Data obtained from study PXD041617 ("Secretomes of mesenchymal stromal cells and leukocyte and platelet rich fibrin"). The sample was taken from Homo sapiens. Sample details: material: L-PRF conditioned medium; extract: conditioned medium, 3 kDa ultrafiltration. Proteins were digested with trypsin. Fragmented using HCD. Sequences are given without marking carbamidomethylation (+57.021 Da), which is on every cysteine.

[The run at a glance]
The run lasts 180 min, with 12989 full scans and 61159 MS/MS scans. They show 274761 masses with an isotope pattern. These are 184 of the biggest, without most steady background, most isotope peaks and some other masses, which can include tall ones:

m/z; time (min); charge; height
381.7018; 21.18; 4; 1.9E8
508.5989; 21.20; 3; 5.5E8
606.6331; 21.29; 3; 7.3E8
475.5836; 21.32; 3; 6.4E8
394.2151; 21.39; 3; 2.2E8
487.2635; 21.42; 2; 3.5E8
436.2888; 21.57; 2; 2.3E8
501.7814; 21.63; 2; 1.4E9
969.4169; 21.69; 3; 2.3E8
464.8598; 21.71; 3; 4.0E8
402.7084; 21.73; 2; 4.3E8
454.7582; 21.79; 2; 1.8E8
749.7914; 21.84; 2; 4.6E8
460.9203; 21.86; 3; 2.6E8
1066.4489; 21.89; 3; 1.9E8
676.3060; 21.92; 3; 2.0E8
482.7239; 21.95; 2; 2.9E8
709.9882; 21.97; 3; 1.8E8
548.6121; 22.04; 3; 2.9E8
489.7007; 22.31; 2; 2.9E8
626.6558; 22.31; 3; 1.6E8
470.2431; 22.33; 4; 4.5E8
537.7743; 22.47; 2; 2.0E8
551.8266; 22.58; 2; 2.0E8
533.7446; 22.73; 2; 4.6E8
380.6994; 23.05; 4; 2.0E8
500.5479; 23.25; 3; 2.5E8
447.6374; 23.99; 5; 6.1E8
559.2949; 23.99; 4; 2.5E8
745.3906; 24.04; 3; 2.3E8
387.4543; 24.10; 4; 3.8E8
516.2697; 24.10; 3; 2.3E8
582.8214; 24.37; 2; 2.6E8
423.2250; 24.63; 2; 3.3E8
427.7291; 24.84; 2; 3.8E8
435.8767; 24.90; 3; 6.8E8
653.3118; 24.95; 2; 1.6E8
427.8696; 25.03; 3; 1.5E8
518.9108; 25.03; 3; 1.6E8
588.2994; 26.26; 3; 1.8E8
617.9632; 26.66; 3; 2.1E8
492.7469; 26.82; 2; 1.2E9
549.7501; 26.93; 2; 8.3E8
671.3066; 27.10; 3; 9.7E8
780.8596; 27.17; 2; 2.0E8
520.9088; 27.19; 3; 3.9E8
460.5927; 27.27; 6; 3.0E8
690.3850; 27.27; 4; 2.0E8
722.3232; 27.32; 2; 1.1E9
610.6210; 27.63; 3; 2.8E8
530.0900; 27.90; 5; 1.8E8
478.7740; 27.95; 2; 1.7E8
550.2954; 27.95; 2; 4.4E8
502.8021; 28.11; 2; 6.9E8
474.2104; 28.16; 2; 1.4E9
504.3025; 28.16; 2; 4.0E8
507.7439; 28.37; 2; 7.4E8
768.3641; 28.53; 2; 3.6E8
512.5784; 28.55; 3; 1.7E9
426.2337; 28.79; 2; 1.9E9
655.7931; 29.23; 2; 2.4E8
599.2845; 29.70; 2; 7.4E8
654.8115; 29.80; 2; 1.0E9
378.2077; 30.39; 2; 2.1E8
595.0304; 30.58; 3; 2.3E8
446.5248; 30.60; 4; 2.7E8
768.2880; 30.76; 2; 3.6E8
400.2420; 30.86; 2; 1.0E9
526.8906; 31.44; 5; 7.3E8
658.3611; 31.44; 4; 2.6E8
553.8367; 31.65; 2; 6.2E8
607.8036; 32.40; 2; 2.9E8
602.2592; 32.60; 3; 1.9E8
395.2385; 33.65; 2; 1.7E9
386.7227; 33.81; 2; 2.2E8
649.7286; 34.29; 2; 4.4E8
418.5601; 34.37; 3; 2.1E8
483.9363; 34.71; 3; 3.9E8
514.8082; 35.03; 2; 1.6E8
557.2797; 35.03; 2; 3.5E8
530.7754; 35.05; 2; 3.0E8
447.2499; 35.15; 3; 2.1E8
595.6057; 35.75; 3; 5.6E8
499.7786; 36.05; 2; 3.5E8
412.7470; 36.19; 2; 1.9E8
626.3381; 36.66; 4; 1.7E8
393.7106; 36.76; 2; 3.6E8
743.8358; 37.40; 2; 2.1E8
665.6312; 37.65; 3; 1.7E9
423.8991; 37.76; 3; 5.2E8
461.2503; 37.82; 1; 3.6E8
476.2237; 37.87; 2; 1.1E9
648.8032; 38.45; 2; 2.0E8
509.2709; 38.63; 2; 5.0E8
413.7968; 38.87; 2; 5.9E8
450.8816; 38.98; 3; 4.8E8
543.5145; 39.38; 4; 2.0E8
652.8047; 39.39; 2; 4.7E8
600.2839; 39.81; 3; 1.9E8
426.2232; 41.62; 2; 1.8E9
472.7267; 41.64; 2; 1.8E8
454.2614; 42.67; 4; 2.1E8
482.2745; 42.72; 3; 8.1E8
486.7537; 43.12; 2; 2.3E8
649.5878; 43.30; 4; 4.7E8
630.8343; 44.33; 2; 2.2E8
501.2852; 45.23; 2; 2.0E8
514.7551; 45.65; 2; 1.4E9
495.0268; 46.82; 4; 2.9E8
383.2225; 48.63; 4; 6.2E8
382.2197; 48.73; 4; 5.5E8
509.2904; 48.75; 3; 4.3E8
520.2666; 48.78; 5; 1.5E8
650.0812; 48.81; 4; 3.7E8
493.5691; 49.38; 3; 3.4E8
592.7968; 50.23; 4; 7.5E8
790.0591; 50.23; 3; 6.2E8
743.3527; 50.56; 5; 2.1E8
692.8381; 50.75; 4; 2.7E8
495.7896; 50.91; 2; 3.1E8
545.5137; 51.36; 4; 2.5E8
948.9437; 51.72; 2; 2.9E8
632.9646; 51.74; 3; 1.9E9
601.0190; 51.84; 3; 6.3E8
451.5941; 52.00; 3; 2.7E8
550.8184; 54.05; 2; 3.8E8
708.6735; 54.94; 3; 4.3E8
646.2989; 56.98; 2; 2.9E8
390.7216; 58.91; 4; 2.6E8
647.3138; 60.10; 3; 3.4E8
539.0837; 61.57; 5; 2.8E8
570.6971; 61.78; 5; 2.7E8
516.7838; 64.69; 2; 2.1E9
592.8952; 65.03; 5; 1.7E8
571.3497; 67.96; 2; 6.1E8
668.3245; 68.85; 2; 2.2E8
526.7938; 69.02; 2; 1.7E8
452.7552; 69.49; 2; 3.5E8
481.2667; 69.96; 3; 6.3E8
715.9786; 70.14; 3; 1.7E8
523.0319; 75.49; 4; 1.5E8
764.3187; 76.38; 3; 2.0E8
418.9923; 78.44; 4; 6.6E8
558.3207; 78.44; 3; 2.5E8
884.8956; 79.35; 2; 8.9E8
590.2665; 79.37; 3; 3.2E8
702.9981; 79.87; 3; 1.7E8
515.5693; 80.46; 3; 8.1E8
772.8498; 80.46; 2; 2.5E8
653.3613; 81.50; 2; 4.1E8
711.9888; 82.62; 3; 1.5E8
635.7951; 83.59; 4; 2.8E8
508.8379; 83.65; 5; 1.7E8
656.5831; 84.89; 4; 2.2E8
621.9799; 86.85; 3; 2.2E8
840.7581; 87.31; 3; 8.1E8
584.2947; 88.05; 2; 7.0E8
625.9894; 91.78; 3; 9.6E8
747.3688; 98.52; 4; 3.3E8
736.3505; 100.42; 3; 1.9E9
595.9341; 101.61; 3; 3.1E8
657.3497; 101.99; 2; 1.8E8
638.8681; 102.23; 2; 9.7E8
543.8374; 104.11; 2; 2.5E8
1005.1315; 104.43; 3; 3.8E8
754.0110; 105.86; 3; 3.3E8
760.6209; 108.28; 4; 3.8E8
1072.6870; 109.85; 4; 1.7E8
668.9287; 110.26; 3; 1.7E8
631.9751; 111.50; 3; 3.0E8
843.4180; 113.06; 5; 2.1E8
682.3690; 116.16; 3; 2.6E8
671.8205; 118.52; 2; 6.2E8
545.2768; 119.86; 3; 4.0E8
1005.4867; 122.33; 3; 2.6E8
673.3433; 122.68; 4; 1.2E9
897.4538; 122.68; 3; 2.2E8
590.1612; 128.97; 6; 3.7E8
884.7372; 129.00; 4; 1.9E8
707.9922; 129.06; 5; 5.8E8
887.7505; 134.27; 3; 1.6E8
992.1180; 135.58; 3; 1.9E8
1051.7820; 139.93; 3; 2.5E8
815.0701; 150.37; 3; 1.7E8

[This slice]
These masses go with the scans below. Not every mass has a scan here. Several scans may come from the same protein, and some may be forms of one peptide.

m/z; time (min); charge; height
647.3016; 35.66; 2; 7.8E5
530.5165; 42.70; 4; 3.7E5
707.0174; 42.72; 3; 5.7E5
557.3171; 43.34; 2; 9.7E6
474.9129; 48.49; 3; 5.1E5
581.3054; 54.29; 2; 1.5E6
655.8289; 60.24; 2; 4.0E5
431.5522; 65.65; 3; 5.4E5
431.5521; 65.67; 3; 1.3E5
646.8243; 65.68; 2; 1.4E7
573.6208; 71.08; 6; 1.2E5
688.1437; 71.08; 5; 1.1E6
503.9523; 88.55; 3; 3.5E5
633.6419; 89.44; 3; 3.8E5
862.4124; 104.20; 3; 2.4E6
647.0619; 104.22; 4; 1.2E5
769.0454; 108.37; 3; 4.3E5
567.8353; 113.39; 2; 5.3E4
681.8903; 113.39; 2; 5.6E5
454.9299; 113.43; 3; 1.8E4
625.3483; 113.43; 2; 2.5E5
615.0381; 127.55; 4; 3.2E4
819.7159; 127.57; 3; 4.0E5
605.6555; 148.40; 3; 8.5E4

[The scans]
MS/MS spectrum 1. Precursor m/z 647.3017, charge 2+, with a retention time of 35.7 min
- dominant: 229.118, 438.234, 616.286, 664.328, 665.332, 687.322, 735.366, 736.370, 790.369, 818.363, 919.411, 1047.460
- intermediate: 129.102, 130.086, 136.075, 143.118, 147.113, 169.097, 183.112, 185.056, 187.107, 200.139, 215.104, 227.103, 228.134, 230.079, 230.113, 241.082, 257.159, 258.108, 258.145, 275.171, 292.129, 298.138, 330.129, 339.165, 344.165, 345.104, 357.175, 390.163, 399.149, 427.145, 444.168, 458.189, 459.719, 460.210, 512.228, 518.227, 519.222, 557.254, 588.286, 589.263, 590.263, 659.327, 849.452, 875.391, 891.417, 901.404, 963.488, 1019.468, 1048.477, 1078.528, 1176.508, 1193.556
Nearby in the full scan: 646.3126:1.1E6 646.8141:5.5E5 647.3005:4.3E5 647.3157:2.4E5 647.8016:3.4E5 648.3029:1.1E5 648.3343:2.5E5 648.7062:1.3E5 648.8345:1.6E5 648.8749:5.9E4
Ion assignments:
| m/z | ion |
|---|---|
| 616.286 | b5 |
| 687.322 | b6 |
| 344.165 | b6++ |
| 818.363 | b7 |
| 919.411 | b8 |
| 460.210 | b8++ |
| 1047.460 | b9 |
| 1176.508 | b10 |
| 229.118 | y2-H2O |
| 357.175 | y3-H2O |
| 589.263 | y5-H2O |
| 901.404 | b8-H2O |
| 659.327 | a6 |
| 790.369 | a7 |
| 891.417 | a8 |
| 1019.468 | a9 |
Shortlist:
1) ARMQEAMTQEV: 99%

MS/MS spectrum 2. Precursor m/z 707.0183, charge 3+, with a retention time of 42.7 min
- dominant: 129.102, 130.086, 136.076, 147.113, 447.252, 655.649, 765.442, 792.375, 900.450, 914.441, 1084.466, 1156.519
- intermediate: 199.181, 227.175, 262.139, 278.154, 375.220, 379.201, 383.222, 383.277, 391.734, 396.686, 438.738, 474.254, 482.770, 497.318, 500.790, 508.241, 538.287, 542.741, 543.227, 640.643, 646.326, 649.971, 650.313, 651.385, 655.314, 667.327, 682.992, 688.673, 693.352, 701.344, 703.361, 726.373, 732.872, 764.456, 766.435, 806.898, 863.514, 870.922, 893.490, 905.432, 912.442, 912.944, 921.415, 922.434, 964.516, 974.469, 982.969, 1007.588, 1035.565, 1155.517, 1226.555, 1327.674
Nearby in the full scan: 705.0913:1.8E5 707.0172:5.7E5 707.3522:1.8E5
Ion assignments:
| m/z | ion |
|---|---|
| 147.113 | y1 |
| 278.154 | y2 |
| 379.201 | y3 |
| 508.241 | y4 |
| 655.314 | y5 |
| 792.375 | y6 |
| 396.686 | y6++ |
| 921.415 | y7 |
| 1084.466 | y8 |
| 542.741 | y8++ |
| 1155.517 | y9 |
| 1226.555 | y10 |
| 227.175 | b2 |
| 383.277 | b3 |
| 497.318 | b4 |
| 651.385 | b6 |
| 765.442 | b7 |
| 383.222 | b7++ |
| 893.490 | b8 |
| 447.252 | b8++ |
| 964.516 | b9 |
| 482.770 | b9++ |
| 1035.565 | b10 |
| 1327.674 | b12 |
| 732.872 | b13++ |
| 870.922 | b15++ |
| 129.102 | y1-H2O |
| 130.086 | y1-NH3 |
| 438.738 | b8-NH3++ |
| 474.254 | b9-NH3++ |
| 912.442 | b16-H2O++ |
| 912.944 | b16-NH3++ |
| 199.181 | a2 |
| 701.344 | p-NH3+++ |
| 136.076 | immonium Y |
| 1156.519 | y9 isotope |
Shortlist:
1) LLRNPGNQAAYEHFETMK: 99%

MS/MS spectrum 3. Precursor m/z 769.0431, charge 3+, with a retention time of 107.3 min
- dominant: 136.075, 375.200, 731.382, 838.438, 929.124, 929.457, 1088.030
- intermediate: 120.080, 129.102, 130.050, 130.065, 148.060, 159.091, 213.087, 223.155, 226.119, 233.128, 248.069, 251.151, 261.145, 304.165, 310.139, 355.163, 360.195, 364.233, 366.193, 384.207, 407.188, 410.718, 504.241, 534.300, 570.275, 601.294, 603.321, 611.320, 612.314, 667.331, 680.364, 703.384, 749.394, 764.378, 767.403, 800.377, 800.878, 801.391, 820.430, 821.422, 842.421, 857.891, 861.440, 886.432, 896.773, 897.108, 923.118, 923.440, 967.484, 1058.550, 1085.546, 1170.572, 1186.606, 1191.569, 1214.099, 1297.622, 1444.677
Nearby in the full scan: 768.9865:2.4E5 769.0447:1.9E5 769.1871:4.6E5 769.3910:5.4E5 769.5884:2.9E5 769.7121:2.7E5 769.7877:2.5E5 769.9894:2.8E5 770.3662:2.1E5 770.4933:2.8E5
Ion assignments:
| m/z | ion |
|---|---|
| 148.060 | y1 |
| 261.145 | y2 |
| 570.275 | y5 |
| 667.331 | y6 |
| 764.378 | y7 |
| 861.440 | y8 |
| 603.321 | b5 |
| 731.382 | b6 |
| 366.193 | b6++ |
| 1085.546 | b9 |
| 1297.622 | b11 |
| 1444.677 | b12 |
| 130.050 | y1-H2O |
| 120.080 | b2-NH3++ |
| 703.384 | a6 |
| 310.139 | PPD internal |
| 355.163 | PQE internal |
| 407.188 | PPPD internal |
| 504.241 | PPPPD internal |
| 601.294 | PPPPPD internal |
Shortlist:
1) VREAFQPQEPDFPPPPPDLE: 99%

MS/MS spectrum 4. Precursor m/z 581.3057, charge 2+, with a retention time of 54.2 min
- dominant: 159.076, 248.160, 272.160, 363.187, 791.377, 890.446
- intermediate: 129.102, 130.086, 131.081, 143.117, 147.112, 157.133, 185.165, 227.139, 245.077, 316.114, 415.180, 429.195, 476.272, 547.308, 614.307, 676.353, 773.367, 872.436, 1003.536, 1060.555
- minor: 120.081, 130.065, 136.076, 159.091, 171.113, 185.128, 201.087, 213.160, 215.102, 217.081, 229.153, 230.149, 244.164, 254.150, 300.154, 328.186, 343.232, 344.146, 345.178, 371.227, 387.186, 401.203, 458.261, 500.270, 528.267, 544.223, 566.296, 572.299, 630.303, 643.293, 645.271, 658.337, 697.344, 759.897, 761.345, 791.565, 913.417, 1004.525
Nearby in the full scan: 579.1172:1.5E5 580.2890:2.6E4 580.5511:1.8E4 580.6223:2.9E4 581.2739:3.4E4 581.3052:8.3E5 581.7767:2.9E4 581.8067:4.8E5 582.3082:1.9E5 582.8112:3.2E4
Ion assignments:
| m/z | ion |
|---|---|
| 147.112 | y1 |
| 248.160 | y2 |
| 363.187 | y3 |
| 476.272 | y4 |
| 547.308 | y5 |
| 676.353 | y6 |
| 791.377 | y7 |
| 890.446 | y8 |
| 1003.536 | y9 |
| 1060.555 | y10 |
| 159.076 | b2 |
| 272.160 | b3 |
| 371.227 | b4 |
| 129.102 | y1-H2O |
| 130.086 | y1-NH3 |
| 230.149 | y2-H2O |
| 345.178 | y3-H2O |
| 458.261 | y4-H2O |
| 658.337 | y6-H2O |
| 773.367 | y7-H2O |
| 387.186 | y7-H2O++ |
| 872.436 | y8-H2O |
| 254.150 | b3-H2O |
| 131.081 | a2 |
| 244.164 | a3 |
| 343.232 | a4 |
| 572.299 | p-H2O++ |
| 143.117 | GL-CO internal |
| 157.133 | AI-CO internal |
| 171.113 | GL internal |
| 185.128 | AI internal |
| 185.165 | LV-CO internal |
| 201.087 | EA internal |
| 213.160 | LV internal |
| 215.102 | VD internal |
| 217.081 | DT internal |
| 245.077 | DE internal |
| 300.154 | AID internal |
| 316.114 | DEA internal |
| 328.186 | LVD internal |
| 344.146 | VDE internal |
| 401.203 | AIDT internal |
| 415.180 | VDEA internal |
| 429.195 | DEAI internal |
Shortlist:
1) TGLVDEAIDTK: 99%

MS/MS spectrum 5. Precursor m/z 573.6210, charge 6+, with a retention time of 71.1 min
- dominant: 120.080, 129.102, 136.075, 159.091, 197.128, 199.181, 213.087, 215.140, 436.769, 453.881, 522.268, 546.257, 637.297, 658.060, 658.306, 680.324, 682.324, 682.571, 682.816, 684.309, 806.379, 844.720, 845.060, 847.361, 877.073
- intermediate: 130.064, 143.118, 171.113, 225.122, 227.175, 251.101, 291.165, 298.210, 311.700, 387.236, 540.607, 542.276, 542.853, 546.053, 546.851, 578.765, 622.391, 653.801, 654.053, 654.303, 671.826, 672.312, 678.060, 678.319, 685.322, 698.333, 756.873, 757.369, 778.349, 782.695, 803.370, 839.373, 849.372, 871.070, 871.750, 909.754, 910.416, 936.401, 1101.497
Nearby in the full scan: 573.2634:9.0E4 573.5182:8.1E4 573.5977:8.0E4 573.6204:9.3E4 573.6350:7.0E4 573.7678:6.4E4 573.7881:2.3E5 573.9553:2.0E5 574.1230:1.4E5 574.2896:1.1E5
Ion assignments:
| m/z | ion |
|---|---|
| 291.165 | y3 |
| 542.276 | y5 |
| 680.324 | y12++ |
| 453.881 | y12+++ |
| 782.695 | y20+++ |
| 806.379 | y21+++ |
| 844.720 | y22+++ |
| 877.073 | y23+++ |
| 227.175 | b2 |
| 298.210 | b3 |
| 129.102 | y1-H2O |
| 622.391 | b7-H2O |
| 199.181 | a2 |
| 120.080 | immonium F |
| 845.060 | y22+++ isotope |
Shortlist:
1) LLAVAATAPPDAPNREEVFDERAANFENHSGK: 90%

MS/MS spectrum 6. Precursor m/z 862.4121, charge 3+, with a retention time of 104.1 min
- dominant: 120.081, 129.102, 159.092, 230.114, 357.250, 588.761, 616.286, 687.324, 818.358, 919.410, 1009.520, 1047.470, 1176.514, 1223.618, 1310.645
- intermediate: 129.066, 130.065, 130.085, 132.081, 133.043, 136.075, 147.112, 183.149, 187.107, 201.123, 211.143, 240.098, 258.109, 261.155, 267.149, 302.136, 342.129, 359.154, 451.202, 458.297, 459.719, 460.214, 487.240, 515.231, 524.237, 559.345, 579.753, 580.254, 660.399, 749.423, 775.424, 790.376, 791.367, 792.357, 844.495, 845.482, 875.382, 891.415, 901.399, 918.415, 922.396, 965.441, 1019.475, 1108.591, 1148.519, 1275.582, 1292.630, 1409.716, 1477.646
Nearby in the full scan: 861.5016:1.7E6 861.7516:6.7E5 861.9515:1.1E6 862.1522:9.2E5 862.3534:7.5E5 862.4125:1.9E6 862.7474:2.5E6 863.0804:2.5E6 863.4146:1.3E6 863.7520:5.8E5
Against scan 1, this peptide measures about 1291.63 Da heavier. The peaks in common include scan 1's b5, b6, b7, b8, b8++, b9 and b10.
Ion assignments:
| m/z | ion |
|---|---|
| 147.112 | y1 |
| 357.250 | y3 |
| 458.297 | y4 |
| 559.345 | y5 |
| 660.399 | y6 |
| 775.424 | y7 |
| 1009.520 | y9 |
| 1108.591 | y10 |
| 1223.618 | y11 |
| 1310.645 | y12 |
| 1409.716 | y13 |
| 487.240 | b4 |
| 616.286 | b5 |
| 687.324 | b6 |
| 818.358 | b7 |
| 919.410 | b8 |
| 460.214 | b8++ |
| 1047.470 | b9 |
| 524.237 | b9++ |
| 1176.514 | b10 |
| 588.761 | b10++ |
| 1275.582 | b11 |
| 1477.646 | b13 |
| 129.102 | y1-H2O |
| 130.085 | y1-NH3 |
| 1292.630 | y12-H2O |
| 901.399 | b8-H2O |
| 451.202 | b8-H2O++ |
| 515.231 | b9-H2O++ |
| 579.753 | b10-H2O++ |
| 580.254 | b10-NH3++ |
| 891.415 | a8 |
| 1019.475 | a9 |
| 1148.519 | a10 |
| 183.149 | PI-CO internal |
| 187.107 | VS internal |
| 211.143 | PI internal |
| 230.114 | TQ internal |
| 240.098 | QE-H2O internal |
| 258.109 | QE internal |
| 302.136 | VSD internal |
| 359.154 | TQE internal |
| 120.081 | immonium F |
Shortlist:
1) ARMQEAMTQEVSDVFSDTTTPIK: 99%

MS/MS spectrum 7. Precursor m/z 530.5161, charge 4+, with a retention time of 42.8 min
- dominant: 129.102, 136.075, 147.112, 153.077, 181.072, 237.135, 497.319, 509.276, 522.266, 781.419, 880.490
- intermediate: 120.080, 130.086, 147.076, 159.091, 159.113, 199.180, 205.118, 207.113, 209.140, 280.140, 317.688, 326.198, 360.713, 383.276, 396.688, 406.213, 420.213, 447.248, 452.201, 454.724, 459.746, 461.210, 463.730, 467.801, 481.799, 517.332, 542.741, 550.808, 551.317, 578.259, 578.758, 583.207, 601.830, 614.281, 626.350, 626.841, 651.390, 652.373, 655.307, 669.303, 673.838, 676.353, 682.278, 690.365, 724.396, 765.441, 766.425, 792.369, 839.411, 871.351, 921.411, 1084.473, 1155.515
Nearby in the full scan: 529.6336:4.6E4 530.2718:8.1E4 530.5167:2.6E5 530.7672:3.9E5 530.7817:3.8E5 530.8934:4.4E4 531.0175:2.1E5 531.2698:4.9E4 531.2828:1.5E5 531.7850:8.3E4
Same neutral mass as scan 2, in a different charge state and at about the same time. The peaks in common include that scan's y1, y5, y6, y6++, y7, y8, y8++ and y9.
Ion assignments:
| m/z | ion |
|---|---|
| 147.112 | y1 |
| 655.307 | y5 |
| 792.369 | y6 |
| 396.688 | y6++ |
| 921.411 | y7 |
| 461.210 | y7++ |
| 1084.473 | y8 |
| 542.741 | y8++ |
| 1155.515 | y9 |
| 578.259 | y9++ |
| 452.201 | y11+++ |
| 383.276 | b3 |
| 497.319 | b4 |
| 651.390 | b6 |
| 326.198 | b6++ |
| 765.441 | b7 |
| 447.248 | b8++ |
| 129.102 | y1-H2O |
| 130.086 | y1-NH3 |
| 317.688 | b6-NH3++ |
| 509.276 | b10-H2O++ |
| 199.180 | a2 |
| 120.080 | immonium F |
| 136.075 | immonium Y |
| 578.758 | y9++ isotope |
Shortlist:
1) LLRNPGNQAAYEHFETMK: 99%

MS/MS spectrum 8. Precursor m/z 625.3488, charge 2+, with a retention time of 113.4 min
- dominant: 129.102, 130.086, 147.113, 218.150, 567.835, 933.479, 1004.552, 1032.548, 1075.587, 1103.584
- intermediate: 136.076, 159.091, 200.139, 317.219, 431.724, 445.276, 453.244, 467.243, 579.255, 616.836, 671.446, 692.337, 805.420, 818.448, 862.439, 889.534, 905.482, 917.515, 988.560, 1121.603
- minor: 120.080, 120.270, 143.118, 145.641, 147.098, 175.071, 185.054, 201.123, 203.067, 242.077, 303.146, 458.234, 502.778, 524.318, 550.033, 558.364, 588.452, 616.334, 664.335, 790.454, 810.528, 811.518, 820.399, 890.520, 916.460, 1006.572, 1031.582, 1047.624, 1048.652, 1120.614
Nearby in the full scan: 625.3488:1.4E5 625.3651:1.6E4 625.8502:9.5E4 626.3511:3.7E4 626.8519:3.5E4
Ion assignments:
| m/z | ion |
|---|---|
| 147.113 | y1 |
| 218.150 | y2 |
| 317.219 | y3 |
| 445.276 | y5 |
| 558.364 | y6 |
| 671.446 | y7 |
| 1047.624 | y10 |
| 524.318 | y10++ |
| 567.835 | y11++ |
| 203.067 | b2 |
| 579.255 | b5 |
| 692.337 | b6 |
| 805.420 | b7 |
| 862.439 | b8 |
| 431.724 | b8++ |
| 933.479 | b9 |
| 467.243 | b9++ |
| 1032.548 | b10 |
| 1103.584 | b11 |
| 129.102 | y1-H2O |
| 130.086 | y1-NH3 |
| 200.139 | y2-H2O |
| 201.123 | y2-NH3 |
| 185.054 | b2-H2O |
| 242.077 | b3-H2O |
| 916.460 | b9-NH3 |
| 458.234 | b9-H2O++ |
| 175.071 | a2 |
| 905.482 | a9 |
| 1004.552 | a10 |
| 1075.587 | a11 |
| 616.836 | p-NH3++ |
| 136.076 | immonium Y |
Shortlist:
1) DSGYRILGAVAK: 99%

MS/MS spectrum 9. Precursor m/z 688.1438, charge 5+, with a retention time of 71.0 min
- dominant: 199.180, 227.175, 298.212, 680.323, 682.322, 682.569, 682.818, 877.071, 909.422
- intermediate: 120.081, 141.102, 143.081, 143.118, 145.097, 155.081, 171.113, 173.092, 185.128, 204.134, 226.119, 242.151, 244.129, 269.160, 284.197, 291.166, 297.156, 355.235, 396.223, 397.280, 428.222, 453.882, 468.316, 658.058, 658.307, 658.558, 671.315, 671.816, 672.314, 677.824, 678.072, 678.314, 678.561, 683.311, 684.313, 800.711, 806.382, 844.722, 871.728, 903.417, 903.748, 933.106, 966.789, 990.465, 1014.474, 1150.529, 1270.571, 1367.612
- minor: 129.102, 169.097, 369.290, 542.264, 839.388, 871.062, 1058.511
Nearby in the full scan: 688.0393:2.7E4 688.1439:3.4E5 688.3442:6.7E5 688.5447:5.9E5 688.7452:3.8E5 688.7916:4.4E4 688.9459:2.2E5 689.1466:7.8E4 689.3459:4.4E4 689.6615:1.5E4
Same neutral mass as scan 5, at another charge and at about the same time. Shared peaks include that scan's b3, y3, y5, y12++, y12+++, y21+++, y22+++ and y23+++.
Ion assignments:
| m/z | ion |
|---|---|
| 204.134 | y2 |
| 291.166 | y3 |
| 428.222 | y4 |
| 542.264 | y5 |
| 671.315 | y6 |
| 680.323 | y12++ |
| 453.882 | y12+++ |
| 806.382 | y21+++ |
| 844.722 | y22+++ |
| 877.071 | y23+++ |
| 909.422 | y24+++ |
| 933.106 | y25+++ |
| 966.789 | y26+++ |
| 990.465 | y27+++ |
| 227.175 | b2 |
| 298.212 | b3 |
| 397.280 | b4 |
| 468.316 | b5 |
| 129.102 | y1-H2O |
| 671.816 | y12-NH3++ |
| 199.180 | a2 |
| 226.119 | AAT-H2O internal |
| 242.151 | AVA internal |
| 244.129 | AAT internal |
| 284.197 | LAV internal |
| 355.235 | LAVA internal |
| 120.081 | immonium F |
| 672.314 | y12-NH3++ isotope |
Shortlist:
1) LLAVAATAPPDAPNREEVFDERAANFENHSGK: 99%

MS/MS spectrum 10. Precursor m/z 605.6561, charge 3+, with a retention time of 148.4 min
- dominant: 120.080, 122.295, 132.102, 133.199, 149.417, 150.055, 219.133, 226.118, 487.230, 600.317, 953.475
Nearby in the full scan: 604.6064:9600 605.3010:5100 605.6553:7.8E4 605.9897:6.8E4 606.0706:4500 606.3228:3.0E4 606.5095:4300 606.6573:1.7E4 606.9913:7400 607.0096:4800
Ion assignments:
| m/z | ion |
|---|---|
| 132.102 | y1 |
| 219.133 | y2 |
| 487.230 | b5 |
| 600.317 | b6 |
| 953.475 | b9 |
| 226.118 | QP internal |
Shortlist:
1) VAMANIQPQMLVAGATSI: 90%

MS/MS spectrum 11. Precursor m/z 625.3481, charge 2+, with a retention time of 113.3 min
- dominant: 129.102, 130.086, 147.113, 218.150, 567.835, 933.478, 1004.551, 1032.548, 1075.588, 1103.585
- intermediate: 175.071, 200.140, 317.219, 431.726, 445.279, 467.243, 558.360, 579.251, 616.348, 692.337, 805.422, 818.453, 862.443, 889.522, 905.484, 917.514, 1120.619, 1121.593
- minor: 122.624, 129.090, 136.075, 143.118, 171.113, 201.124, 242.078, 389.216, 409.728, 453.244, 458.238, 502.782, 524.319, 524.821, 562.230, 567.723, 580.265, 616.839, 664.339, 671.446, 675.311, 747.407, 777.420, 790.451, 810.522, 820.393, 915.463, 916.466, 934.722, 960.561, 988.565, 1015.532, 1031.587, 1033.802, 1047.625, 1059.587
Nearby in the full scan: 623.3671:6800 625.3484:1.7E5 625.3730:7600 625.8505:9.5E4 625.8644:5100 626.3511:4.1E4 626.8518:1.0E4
The same precursor as scan 8 and at about the same time. Shared peaks include that scan's y2, y3, y5, y6, y7, y10, y10++ and y11++.
Ion assignments:
| m/z | ion |
|---|---|
| 147.113 | y1 |
| 218.150 | y2 |
| 317.219 | y3 |
| 445.279 | y5 |
| 558.360 | y6 |
| 671.446 | y7 |
| 1047.625 | y10 |
| 524.319 | y10++ |
| 567.835 | y11++ |
| 579.251 | b5 |
| 692.337 | b6 |
| 805.422 | b7 |
| 862.443 | b8 |
| 431.726 | b8++ |
| 933.478 | b9 |
| 467.243 | b9++ |
| 1032.548 | b10 |
| 1103.585 | b11 |
| 129.102 | y1-H2O |
| 130.086 | y1-NH3 |
| 200.140 | y2-H2O |
| 201.124 | y2-NH3 |
| 810.522 | y8-NH3 |
| 242.078 | b3-H2O |
| 562.230 | b5-NH3 |
| 675.311 | b6-NH3 |
| 915.463 | b9-H2O |
| 458.238 | b9-H2O++ |
| 175.071 | a2 |
| 664.339 | a6 |
| 777.420 | a7 |
| 905.484 | a9 |
| 1004.551 | a10 |
| 1075.588 | a11 |
| 616.348 | p-H2O++ |
| 616.839 | p-NH3++ |
| 143.118 | LG-CO internal |
| 171.113 | LG internal |
| 136.075 | immonium Y |
| 524.821 | y10++ isotope |
Shortlist:
1) DSGYRILGAVAK: 99%

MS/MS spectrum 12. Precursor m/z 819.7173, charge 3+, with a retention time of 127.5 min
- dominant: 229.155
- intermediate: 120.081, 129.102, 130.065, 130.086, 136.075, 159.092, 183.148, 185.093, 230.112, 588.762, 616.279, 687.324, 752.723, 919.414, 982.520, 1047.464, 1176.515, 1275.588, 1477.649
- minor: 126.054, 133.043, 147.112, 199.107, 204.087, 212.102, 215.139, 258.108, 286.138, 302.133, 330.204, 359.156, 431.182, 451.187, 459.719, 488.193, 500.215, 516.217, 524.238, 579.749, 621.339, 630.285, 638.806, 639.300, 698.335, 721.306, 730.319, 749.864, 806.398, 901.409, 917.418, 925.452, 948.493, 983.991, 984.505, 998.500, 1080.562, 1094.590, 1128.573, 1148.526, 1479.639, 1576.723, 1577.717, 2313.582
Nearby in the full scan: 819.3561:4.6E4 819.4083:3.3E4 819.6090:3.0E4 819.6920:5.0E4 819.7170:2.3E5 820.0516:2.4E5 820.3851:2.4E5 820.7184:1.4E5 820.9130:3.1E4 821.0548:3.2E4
Against scan 6, this peptide measures about 128.08 Da lighter. The peaks in common include that scan's b6, b8, b9, b9++, b10, b10++, b11 and b13. Moved by the same mass: scan 6's y4 to 330.204 (y3 here).
Ion assignments:
| m/z | ion |
|---|---|
| 229.155 | y2 |
| 330.204 | y3 |
| 616.279 | b5 |
| 687.324 | b6 |
| 919.414 | b8 |
| 1047.464 | b9 |
| 524.238 | b9++ |
| 1176.515 | b10 |
| 588.762 | b10++ |
| 1275.588 | b11 |
| 1477.649 | b13 |
| 1576.723 | b14 |
| 901.409 | b8-H2O |
| 579.749 | b10-H2O++ |
| 730.319 | b13-H2O++ |
| 1148.526 | a10 |
| 199.107 | TP internal |
| 212.102 | TQ-H2O internal |
| 230.112 | TQ internal |
| 258.108 | QE internal |
| 302.133 | VSD internal |
| 359.156 | TQE internal |
| 451.187 | FSDT internal |
| 120.081 | immonium F |
| 1577.717 | b14 isotope |
Shortlist:
1) ARMQEAMTQEVSDVFSDTTTPI: 90%

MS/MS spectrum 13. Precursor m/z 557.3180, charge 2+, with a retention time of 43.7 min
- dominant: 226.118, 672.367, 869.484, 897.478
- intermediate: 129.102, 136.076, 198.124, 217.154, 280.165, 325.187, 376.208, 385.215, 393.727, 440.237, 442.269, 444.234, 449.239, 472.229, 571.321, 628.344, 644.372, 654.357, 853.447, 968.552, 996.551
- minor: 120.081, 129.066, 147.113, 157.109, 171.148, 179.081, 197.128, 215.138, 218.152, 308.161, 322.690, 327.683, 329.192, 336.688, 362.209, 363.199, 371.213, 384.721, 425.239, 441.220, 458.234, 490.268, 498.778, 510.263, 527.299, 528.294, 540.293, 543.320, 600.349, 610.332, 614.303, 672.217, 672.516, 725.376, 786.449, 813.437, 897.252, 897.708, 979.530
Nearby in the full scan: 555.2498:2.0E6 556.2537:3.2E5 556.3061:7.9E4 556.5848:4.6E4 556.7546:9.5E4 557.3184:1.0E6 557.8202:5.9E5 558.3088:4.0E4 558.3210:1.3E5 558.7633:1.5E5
Ion assignments:
| m/z | ion |
|---|---|
| 217.154 | y2 |
| 442.269 | y4 |
| 543.320 | y5 |
| 329.192 | b3 |
| 458.234 | b4 |
| 571.321 | b5 |
| 672.367 | b6 |
| 336.688 | b6++ |
| 385.215 | b7++ |
| 897.478 | b8 |
| 449.239 | b8++ |
| 996.551 | b9 |
| 498.778 | b9++ |
| 425.239 | y4-NH3 |
| 654.357 | b6-H2O |
| 327.683 | b6-H2O++ |
| 376.208 | b7-H2O++ |
| 440.237 | b8-H2O++ |
| 979.530 | b9-NH3 |
| 490.268 | b9-NH3++ |
| 644.372 | a6 |
| 869.484 | a8 |
| 968.552 | a9 |
| 197.128 | LT-H2O internal |
| 198.124 | PQ-CO internal |
| 215.138 | LT internal |
| 226.118 | PQ internal |
| 325.187 | PQV internal |
Shortlist:
1) TARELTPQVV: 99%

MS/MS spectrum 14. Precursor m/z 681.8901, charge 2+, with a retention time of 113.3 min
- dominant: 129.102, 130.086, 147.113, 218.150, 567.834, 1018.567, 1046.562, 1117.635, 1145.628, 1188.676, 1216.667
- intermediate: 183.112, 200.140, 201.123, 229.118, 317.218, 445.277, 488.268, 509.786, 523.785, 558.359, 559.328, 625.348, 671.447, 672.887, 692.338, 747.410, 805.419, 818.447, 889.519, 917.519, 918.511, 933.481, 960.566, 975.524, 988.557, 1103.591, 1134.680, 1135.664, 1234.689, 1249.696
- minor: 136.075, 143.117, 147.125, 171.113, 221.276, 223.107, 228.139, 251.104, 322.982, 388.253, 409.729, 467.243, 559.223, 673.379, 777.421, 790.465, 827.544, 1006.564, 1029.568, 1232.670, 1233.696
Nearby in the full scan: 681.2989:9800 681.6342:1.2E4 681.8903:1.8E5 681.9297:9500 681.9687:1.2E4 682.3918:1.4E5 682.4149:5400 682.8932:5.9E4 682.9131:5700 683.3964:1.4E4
Against scan 8, the neutral mass is about 113.08 Da heavier. The peaks in common include scan 8's y1, y2, y3, y5, y6, y7 and y11++. Moved by the same mass, divided by the ion's charge: that scan's b5 to 692.338 (b6 here), b6 to 805.419 (b7 here), b7 to 918.511 (b8 here), b8 to 975.524 (b9 here), b8++ to 488.268 (b9++ here).
Ion assignments:
| m/z | ion |
|---|---|
| 147.113 | y1 |
| 218.150 | y2 |
| 317.218 | y3 |
| 388.253 | y4 |
| 445.277 | y5 |
| 558.359 | y6 |
| 671.447 | y7 |
| 827.544 | y8 |
| 567.834 | y11++ |
| 1249.696 | y12 |
| 625.348 | y12++ |
| 229.118 | b2 |
| 692.338 | b6 |
| 805.419 | b7 |
| 918.511 | b8 |
| 975.524 | b9 |
| 488.268 | b9++ |
| 1046.562 | b10 |
| 523.785 | b10++ |
| 1145.628 | b11 |
| 1216.667 | b12 |
| 129.102 | y1-H2O |
| 130.086 | y1-NH3 |
| 200.140 | y2-H2O |
| 1117.635 | y11-NH3 |
| 559.328 | y11-NH3++ |
| 1232.670 | y12-NH3 |
| 201.123 | a2 |
| 777.421 | a7 |
| 1018.567 | a10 |
| 1188.676 | a12 |
| 672.887 | p-H2O++ |
| 673.379 | p-NH3++ |
| 143.117 | LG-CO internal |
| 171.113 | LG internal |
| 136.075 | immonium Y |
Shortlist:
1) LDSGYRILGAVAK: 99%

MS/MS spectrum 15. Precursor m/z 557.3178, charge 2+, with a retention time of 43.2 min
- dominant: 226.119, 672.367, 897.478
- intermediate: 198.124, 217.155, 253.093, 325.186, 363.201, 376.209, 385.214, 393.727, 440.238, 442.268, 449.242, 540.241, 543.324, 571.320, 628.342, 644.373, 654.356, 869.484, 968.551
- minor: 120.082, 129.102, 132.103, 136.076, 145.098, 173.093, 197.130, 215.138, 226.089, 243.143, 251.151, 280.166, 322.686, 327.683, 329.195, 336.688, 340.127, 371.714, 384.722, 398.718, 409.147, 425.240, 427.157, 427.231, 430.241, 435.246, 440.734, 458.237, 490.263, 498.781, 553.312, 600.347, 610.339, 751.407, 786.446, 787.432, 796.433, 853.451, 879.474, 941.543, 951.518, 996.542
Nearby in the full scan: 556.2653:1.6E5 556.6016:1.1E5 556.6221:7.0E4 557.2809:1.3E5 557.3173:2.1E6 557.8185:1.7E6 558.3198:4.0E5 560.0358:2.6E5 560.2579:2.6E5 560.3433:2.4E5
The same precursor as scan 13. Shared peaks include scan 13's b6++, b7++, b8, b8++, b9, b9++, y2 and y4.
Ion assignments:
| m/z | ion |
|---|---|
| 217.155 | y2 |
| 442.268 | y4 |
| 941.543 | y8 |
| 173.093 | b2 |
| 329.195 | b3 |
| 458.237 | b4 |
| 571.320 | b5 |
| 672.367 | b6 |
| 336.688 | b6++ |
| 385.214 | b7++ |
| 897.478 | b8 |
| 449.242 | b8++ |
| 996.542 | b9 |
| 498.781 | b9++ |
| 425.240 | y4-NH3 |
| 553.312 | b5-H2O |
| 654.356 | b6-H2O |
| 327.683 | b6-H2O++ |
| 751.407 | b7-H2O |
| 376.209 | b7-H2O++ |
| 879.474 | b8-H2O |
| 440.238 | b8-H2O++ |
| 440.734 | b8-NH3++ |
| 490.263 | b9-NH3++ |
| 145.098 | a2 |
| 430.241 | a4 |
| 543.324 | a5 |
| 644.373 | a6 |
| 869.484 | a8 |
| 968.551 | a9 |
| 197.130 | LT-H2O internal |
| 198.124 | PQ-CO internal |
| 215.138 | LT internal |
| 226.119 | PQ internal |
| 325.186 | PQV internal |
Shortlist:
1) TARELTPQVV: 99%

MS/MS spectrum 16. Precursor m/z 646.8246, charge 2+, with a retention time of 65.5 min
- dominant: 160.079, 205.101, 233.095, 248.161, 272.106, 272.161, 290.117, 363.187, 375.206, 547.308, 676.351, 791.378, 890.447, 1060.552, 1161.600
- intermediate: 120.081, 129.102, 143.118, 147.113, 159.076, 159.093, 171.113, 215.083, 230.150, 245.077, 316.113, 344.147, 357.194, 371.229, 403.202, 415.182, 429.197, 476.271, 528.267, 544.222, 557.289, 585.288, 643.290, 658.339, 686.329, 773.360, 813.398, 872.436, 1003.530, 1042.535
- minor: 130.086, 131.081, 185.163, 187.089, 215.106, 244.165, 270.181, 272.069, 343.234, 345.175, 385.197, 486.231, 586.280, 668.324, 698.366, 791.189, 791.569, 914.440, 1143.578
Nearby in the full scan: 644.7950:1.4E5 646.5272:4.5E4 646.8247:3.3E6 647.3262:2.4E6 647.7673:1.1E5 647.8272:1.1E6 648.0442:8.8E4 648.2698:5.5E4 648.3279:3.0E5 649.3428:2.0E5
Compared with scan 4, this peptide measures about 131.04 Da heavier. Shared peaks include scan 4's y3, y4, y5, y6, y7, y8, y9 and y10. Moved by the same mass: scan 4's b2 to 290.117 (b3 here), b3 to 403.202 (b4 here).
Ion assignments:
| m/z | ion |
|---|---|
| 147.113 | y1 |
| 248.161 | y2 |
| 363.187 | y3 |
| 476.271 | y4 |
| 547.308 | y5 |
| 676.351 | y6 |
| 791.378 | y7 |
| 890.447 | y8 |
| 1003.530 | y9 |
| 1060.552 | y10 |
| 1161.600 | y11 |
| 233.095 | b2 |
| 290.117 | b3 |
| 403.202 | b4 |
| 129.102 | y1-H2O |
| 130.086 | y1-NH3 |
| 230.150 | y2-H2O |
| 345.175 | y3-H2O |
| 658.339 | y6-H2O |
| 872.436 | y8-H2O |
| 1042.535 | y10-H2O |
| 215.083 | b2-H2O |
| 272.106 | b3-H2O |
| 205.101 | a2 |
| 375.206 | a4 |
| 131.081 | TG-CO internal |
| 143.118 | GL-CO internal |
| 159.076 | TG internal |
| 171.113 | GL internal |
| 245.077 | DE internal |
| 270.181 | GLV internal |
| 272.161 | TGL internal |
| 316.113 | DEA internal |
| 344.147 | VDE internal |
| 371.229 | TGLV internal |
| 415.182 | VDEA internal |
| 429.197 | DEAI internal |
Shortlist:
1) MTGLVDEAIDTK: 99%

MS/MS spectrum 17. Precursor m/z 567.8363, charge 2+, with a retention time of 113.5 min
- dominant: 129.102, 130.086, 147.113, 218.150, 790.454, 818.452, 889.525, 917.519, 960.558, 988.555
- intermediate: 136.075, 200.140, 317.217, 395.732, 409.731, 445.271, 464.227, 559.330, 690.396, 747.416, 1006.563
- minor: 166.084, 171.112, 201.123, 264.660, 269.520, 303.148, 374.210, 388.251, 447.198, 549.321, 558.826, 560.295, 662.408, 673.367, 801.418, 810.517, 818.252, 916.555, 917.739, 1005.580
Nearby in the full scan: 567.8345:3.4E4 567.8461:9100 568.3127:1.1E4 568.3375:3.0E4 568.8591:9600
Against scan 11, this peptide measures about 115.02 Da lighter. Recurring here: scan 11's y1, y2, y3 and y5. Shifted by that mass, divided by the ion's charge: scan 11's b5 to 464.227 (b4 here), b7 to 690.396 (b6 here), b8 to 747.416 (b7 here), b8++ to 374.210 (b7++ here), b9 to 818.452 (b8 here).
Ion assignments:
| m/z | ion |
|---|---|
| 147.113 | y1 |
| 218.150 | y2 |
| 317.217 | y3 |
| 388.251 | y4 |
| 445.271 | y5 |
| 464.227 | b4 |
| 690.396 | b6 |
| 747.416 | b7 |
| 374.210 | b7++ |
| 818.452 | b8 |
| 409.731 | b8++ |
| 917.519 | b9 |
| 988.555 | b10 |
| 129.102 | y1-H2O |
| 130.086 | y1-NH3 |
| 200.140 | y2-H2O |
| 201.123 | y2-NH3 |
| 810.517 | y8-NH3 |
| 447.198 | b4-NH3 |
| 673.367 | b6-NH3 |
| 801.418 | b8-NH3 |
| 790.454 | a8 |
| 889.525 | a9 |
| 960.558 | a10 |
| 558.826 | p-H2O++ |
| 171.112 | LG internal |
| 136.075 | immonium Y |
Shortlist:
1) SGYRILGAVAK: 99%

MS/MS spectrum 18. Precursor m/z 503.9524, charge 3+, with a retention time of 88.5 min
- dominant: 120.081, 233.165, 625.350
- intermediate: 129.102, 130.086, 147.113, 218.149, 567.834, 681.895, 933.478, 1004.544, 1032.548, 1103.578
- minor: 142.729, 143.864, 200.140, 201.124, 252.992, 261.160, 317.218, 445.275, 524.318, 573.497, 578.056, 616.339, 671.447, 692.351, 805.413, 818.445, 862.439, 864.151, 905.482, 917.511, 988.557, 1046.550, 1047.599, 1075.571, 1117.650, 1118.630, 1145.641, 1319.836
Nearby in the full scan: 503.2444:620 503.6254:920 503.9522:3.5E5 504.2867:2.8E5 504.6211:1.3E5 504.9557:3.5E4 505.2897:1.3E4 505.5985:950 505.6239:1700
Against scan 14, the neutral mass is about 147.07 Da heavier. Recurring here: scan 14's y1, y2, y3, y5, y7, y11++ and y12++.
Ion assignments:
| m/z | ion |
|---|---|
| 147.113 | y1 |
| 218.149 | y2 |
| 317.218 | y3 |
| 445.275 | y5 |
| 671.447 | y7 |
| 524.318 | y10++ |
| 567.834 | y11++ |
| 625.350 | y12++ |
| 681.895 | y13++ |
| 261.160 | b2 |
| 129.102 | y1-H2O |
| 130.086 | y1-NH3 |
| 200.140 | y2-H2O |
| 201.124 | y2-NH3 |
| 1117.650 | y11-NH3 |
| 616.339 | y12-H2O++ |
| 233.165 | a2 |
| 120.081 | immonium F |
Shortlist:
1) FLDSGYRILGAVAK: 99%

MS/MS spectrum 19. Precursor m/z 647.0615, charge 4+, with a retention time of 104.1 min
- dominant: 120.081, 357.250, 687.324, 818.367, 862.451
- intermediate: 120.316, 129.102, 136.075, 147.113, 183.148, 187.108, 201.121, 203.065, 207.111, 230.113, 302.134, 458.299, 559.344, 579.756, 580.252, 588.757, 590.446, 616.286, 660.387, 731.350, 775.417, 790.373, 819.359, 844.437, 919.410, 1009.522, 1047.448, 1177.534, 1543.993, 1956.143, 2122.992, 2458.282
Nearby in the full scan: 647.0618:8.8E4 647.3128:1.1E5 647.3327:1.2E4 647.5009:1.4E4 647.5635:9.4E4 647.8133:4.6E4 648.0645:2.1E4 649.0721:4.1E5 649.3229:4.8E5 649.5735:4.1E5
Same neutral mass as scan 6, at another charge and at about the same time. Shared peaks include scan 6's b10++, y1, y3, y4, y5, y6, y7 and y9.
Ion assignments:
| m/z | ion |
|---|---|
| 147.113 | y1 |
| 357.250 | y3 |
| 458.299 | y4 |
| 559.344 | y5 |
| 660.387 | y6 |
| 775.417 | y7 |
| 862.451 | y8 |
| 1009.522 | y9 |
| 616.286 | b5 |
| 687.324 | b6 |
| 818.367 | b7 |
| 919.410 | b8 |
| 588.757 | b10++ |
| 129.102 | y1-H2O |
| 844.437 | y8-H2O |
| 579.756 | b10-H2O++ |
| 580.252 | b10-NH3++ |
| 790.373 | a7 |
| 187.108 | VS internal |
| 203.065 | SD internal |
| 230.113 | TQ internal |
| 302.134 | VSD internal |
| 120.081 | immonium F |
Shortlist:
1) ARMQEAMTQEVSDVFSDTTTPIK: 99%

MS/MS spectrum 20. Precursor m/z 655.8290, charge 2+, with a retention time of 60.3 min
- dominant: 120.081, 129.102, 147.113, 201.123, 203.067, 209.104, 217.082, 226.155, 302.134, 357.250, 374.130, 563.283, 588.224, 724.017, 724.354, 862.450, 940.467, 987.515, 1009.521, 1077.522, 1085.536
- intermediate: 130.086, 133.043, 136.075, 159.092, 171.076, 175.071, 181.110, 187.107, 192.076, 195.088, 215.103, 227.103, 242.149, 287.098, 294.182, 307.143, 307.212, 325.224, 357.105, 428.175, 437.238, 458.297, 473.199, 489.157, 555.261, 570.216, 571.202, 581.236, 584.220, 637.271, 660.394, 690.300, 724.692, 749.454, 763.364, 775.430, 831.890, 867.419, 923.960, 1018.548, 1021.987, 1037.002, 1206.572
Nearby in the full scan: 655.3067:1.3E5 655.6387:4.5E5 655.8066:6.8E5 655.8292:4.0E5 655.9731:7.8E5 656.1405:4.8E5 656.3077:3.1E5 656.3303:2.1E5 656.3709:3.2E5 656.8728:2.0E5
Relative to scan 6, this peptide measures about 1274.57 Da lighter. Shared peaks include that scan's y1, y3, y4, y6 and y9.
Ion assignments:
| m/z | ion |
|---|---|
| 147.113 | y1 |
| 357.250 | y3 |
| 458.297 | y4 |
| 660.394 | y6 |
| 862.450 | y8 |
| 1009.521 | y9 |
| 203.067 | b2 |
| 302.134 | b3 |
| 129.102 | y1-H2O |
| 130.086 | y1-NH3 |
| 175.071 | a2 |
| 120.081 | immonium F |
Shortlist:
1) SDVFSDTTTPIK: 99%

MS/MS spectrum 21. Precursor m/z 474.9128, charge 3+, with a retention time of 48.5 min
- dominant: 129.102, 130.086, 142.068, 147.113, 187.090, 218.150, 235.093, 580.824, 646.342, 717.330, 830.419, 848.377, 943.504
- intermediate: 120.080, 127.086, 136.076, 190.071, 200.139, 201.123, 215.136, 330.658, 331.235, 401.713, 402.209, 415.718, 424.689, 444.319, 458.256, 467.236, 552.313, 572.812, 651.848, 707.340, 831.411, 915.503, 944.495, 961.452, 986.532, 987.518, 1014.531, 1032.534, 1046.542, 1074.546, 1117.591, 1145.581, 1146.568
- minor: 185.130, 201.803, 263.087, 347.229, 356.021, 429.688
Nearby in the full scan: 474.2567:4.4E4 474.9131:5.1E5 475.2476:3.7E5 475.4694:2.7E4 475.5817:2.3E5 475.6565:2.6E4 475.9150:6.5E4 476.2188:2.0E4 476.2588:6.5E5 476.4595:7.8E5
Ion assignments:
| m/z | ion |
|---|---|
| 147.113 | y1 |
| 218.150 | y2 |
| 331.235 | y3 |
| 444.319 | y4 |
| 552.313 | y9++ |
| 580.824 | y10++ |
| 646.342 | y11++ |
| 263.087 | b2 |
| 129.102 | y1-H2O |
| 130.086 | y1-NH3 |
| 200.139 | y2-H2O |
| 201.123 | y2-NH3 |
| 235.093 | a2 |
| 136.076 | immonium Y |
Shortlist:
1) MMGPYRQDLLAK: 99%

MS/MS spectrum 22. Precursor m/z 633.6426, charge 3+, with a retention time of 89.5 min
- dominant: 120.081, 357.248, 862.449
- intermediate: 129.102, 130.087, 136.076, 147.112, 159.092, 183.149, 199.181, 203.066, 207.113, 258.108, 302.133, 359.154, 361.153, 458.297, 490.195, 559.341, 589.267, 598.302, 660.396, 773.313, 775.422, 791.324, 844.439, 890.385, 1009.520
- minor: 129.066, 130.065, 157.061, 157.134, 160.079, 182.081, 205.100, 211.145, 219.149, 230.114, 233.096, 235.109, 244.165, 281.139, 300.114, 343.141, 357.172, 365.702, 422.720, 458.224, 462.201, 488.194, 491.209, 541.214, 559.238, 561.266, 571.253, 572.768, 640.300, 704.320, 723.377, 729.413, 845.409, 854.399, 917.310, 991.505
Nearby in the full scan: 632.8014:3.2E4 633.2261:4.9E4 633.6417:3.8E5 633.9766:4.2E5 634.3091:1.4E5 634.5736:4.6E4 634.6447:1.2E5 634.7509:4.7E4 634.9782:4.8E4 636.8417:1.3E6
Compared with scan 20, this peptide measures about 588.26 Da heavier. Shared peaks include scan 20's y1, y3, y4, y6, y8 and y9. Shifted by that mass: scan 20's b2 to 791.324 (b7 here), b3 to 890.385 (b8 here).
Ion assignments:
| m/z | ion |
|---|---|
| 147.112 | y1 |
| 357.248 | y3 |
| 458.297 | y4 |
| 559.341 | y5 |
| 660.396 | y6 |
| 775.422 | y7 |
| 862.449 | y8 |
| 1009.520 | y9 |
| 233.096 | b2 |
| 361.153 | b3 |
| 490.195 | b4 |
| 589.267 | b5 |
| 791.324 | b7 |
| 890.385 | b8 |
| 129.102 | y1-H2O |
| 130.087 | y1-NH3 |
| 844.439 | y8-H2O |
| 422.720 | y8-H2O++ |
| 991.505 | y9-H2O |
| 343.141 | b3-H2O |
| 571.253 | b5-H2O |
| 773.313 | b7-H2O |
| 205.100 | a2 |
| 462.201 | a4 |
| 561.266 | a5 |
| 183.149 | PI-CO internal |
| 203.066 | SD internal |
| 207.113 | FS-CO internal |
| 211.145 | PI internal |
| 230.114 | TQ internal |
| 235.109 | FS internal |
| 258.108 | QE internal |
| 302.133 | VSD internal |
| 359.154 | TQE internal |
| 458.224 | TQEV internal |
| 120.081 | immonium F |
Shortlist:
1) MTQEVSDVFSDTTTPIK: 99%

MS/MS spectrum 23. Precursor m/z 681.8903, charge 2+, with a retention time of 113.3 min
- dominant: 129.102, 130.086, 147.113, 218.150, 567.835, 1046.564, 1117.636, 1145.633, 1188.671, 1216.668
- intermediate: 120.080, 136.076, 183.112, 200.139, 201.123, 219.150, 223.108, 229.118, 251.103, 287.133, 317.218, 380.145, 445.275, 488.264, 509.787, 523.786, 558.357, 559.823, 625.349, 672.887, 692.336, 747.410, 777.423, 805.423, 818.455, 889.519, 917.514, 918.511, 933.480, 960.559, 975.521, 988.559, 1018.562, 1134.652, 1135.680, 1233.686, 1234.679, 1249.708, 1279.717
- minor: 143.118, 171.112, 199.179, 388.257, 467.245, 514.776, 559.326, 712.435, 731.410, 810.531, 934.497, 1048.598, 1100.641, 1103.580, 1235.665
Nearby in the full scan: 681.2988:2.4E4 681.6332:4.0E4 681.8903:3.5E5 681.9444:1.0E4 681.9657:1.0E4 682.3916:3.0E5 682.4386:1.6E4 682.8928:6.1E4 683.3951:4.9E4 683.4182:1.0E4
Same precursor as scan 14 and at about the same time. Recurring here: that scan's y1, y2, y3, y4, y5, y6, y11++ and y12++.
Ion assignments:
| m/z | ion |
|---|---|
| 147.113 | y1 |
| 218.150 | y2 |
| 317.218 | y3 |
| 388.257 | y4 |
| 445.275 | y5 |
| 558.357 | y6 |
| 1134.652 | y11 |
| 567.835 | y11++ |
| 625.349 | y12++ |
| 229.118 | b2 |
| 692.336 | b6 |
| 805.423 | b7 |
| 918.511 | b8 |
| 975.521 | b9 |
| 488.264 | b9++ |
| 1046.564 | b10 |
| 523.786 | b10++ |
| 1145.633 | b11 |
| 1216.668 | b12 |
| 129.102 | y1-H2O |
| 130.086 | y1-NH3 |
| 200.139 | y2-H2O |
| 1117.636 | y11-NH3 |
| 559.326 | y11-NH3++ |
| 514.776 | b10-H2O++ |
| 201.123 | a2 |
| 777.423 | a7 |
| 1018.562 | a10 |
| 1188.671 | a12 |
| 672.887 | p-H2O++ |
| 143.118 | LG-CO internal |
| 171.112 | LG internal |
| 136.076 | immonium Y |
| 559.823 | y11-NH3++ isotope |
Shortlist:
1) LDSGYRILGAVAK: 99%

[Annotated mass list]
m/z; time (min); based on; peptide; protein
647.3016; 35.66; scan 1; ARMQEAMTQEV; VCL
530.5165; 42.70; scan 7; LLRNPGNQAAYEHFETMK; VCL
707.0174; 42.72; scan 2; LLRNPGNQAAYEHFETMK; VCL
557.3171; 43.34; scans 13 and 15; TARELTPQVV; VCL
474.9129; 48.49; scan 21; MMGPYRQDLLAK; VCL
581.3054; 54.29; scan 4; TGLVDEAIDTK; VCL
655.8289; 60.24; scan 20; SDVFSDTTTPIK; VCL
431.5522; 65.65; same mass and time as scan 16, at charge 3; MTGLVDEAIDTK; VCL
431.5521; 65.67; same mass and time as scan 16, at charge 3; MTGLVDEAIDTK; VCL
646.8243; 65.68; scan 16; MTGLVDEAIDTK; VCL
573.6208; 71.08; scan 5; LLAVAATAPPDAPNREEVFDERAANFENHSGK; VCL
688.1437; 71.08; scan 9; LLAVAATAPPDAPNREEVFDERAANFENHSGK; VCL
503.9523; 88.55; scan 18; FLDSGYRILGAVAK; VCL
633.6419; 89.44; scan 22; MTQEVSDVFSDTTTPIK; VCL
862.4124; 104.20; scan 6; ARMQEAMTQEVSDVFSDTTTPIK; VCL
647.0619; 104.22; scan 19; ARMQEAMTQEVSDVFSDTTTPIK; VCL
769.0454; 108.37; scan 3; VREAFQPQEPDFPPPPPDLE; VCL
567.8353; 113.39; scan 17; SGYRILGAVAK; VCL
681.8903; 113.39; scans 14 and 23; LDSGYRILGAVAK; VCL
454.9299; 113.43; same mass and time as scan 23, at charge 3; LDSGYRILGAVAK; VCL
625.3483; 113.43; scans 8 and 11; DSGYRILGAVAK; VCL
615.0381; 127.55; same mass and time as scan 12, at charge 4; ARMQEAMTQEVSDVFSDTTTPI; VCL
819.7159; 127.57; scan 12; ARMQEAMTQEVSDVFSDTTTPI; VCL
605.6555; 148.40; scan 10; VAMANIQPQMLVAGATSI; VCL

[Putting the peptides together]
- Scans 1, 2, 3, 4, 5, 6, 7, 8, 9, 10, 11, 12, 13, 14, 15, 16, 17, 18, 19, 20, 21, 22 and 23: 17 peptides of Vinculin (VCL, P18206). These scans cover residues 533-544, 585-639, 667-676, 682-699, 709-720, 739-756 and 817-850 of its 1134 residues.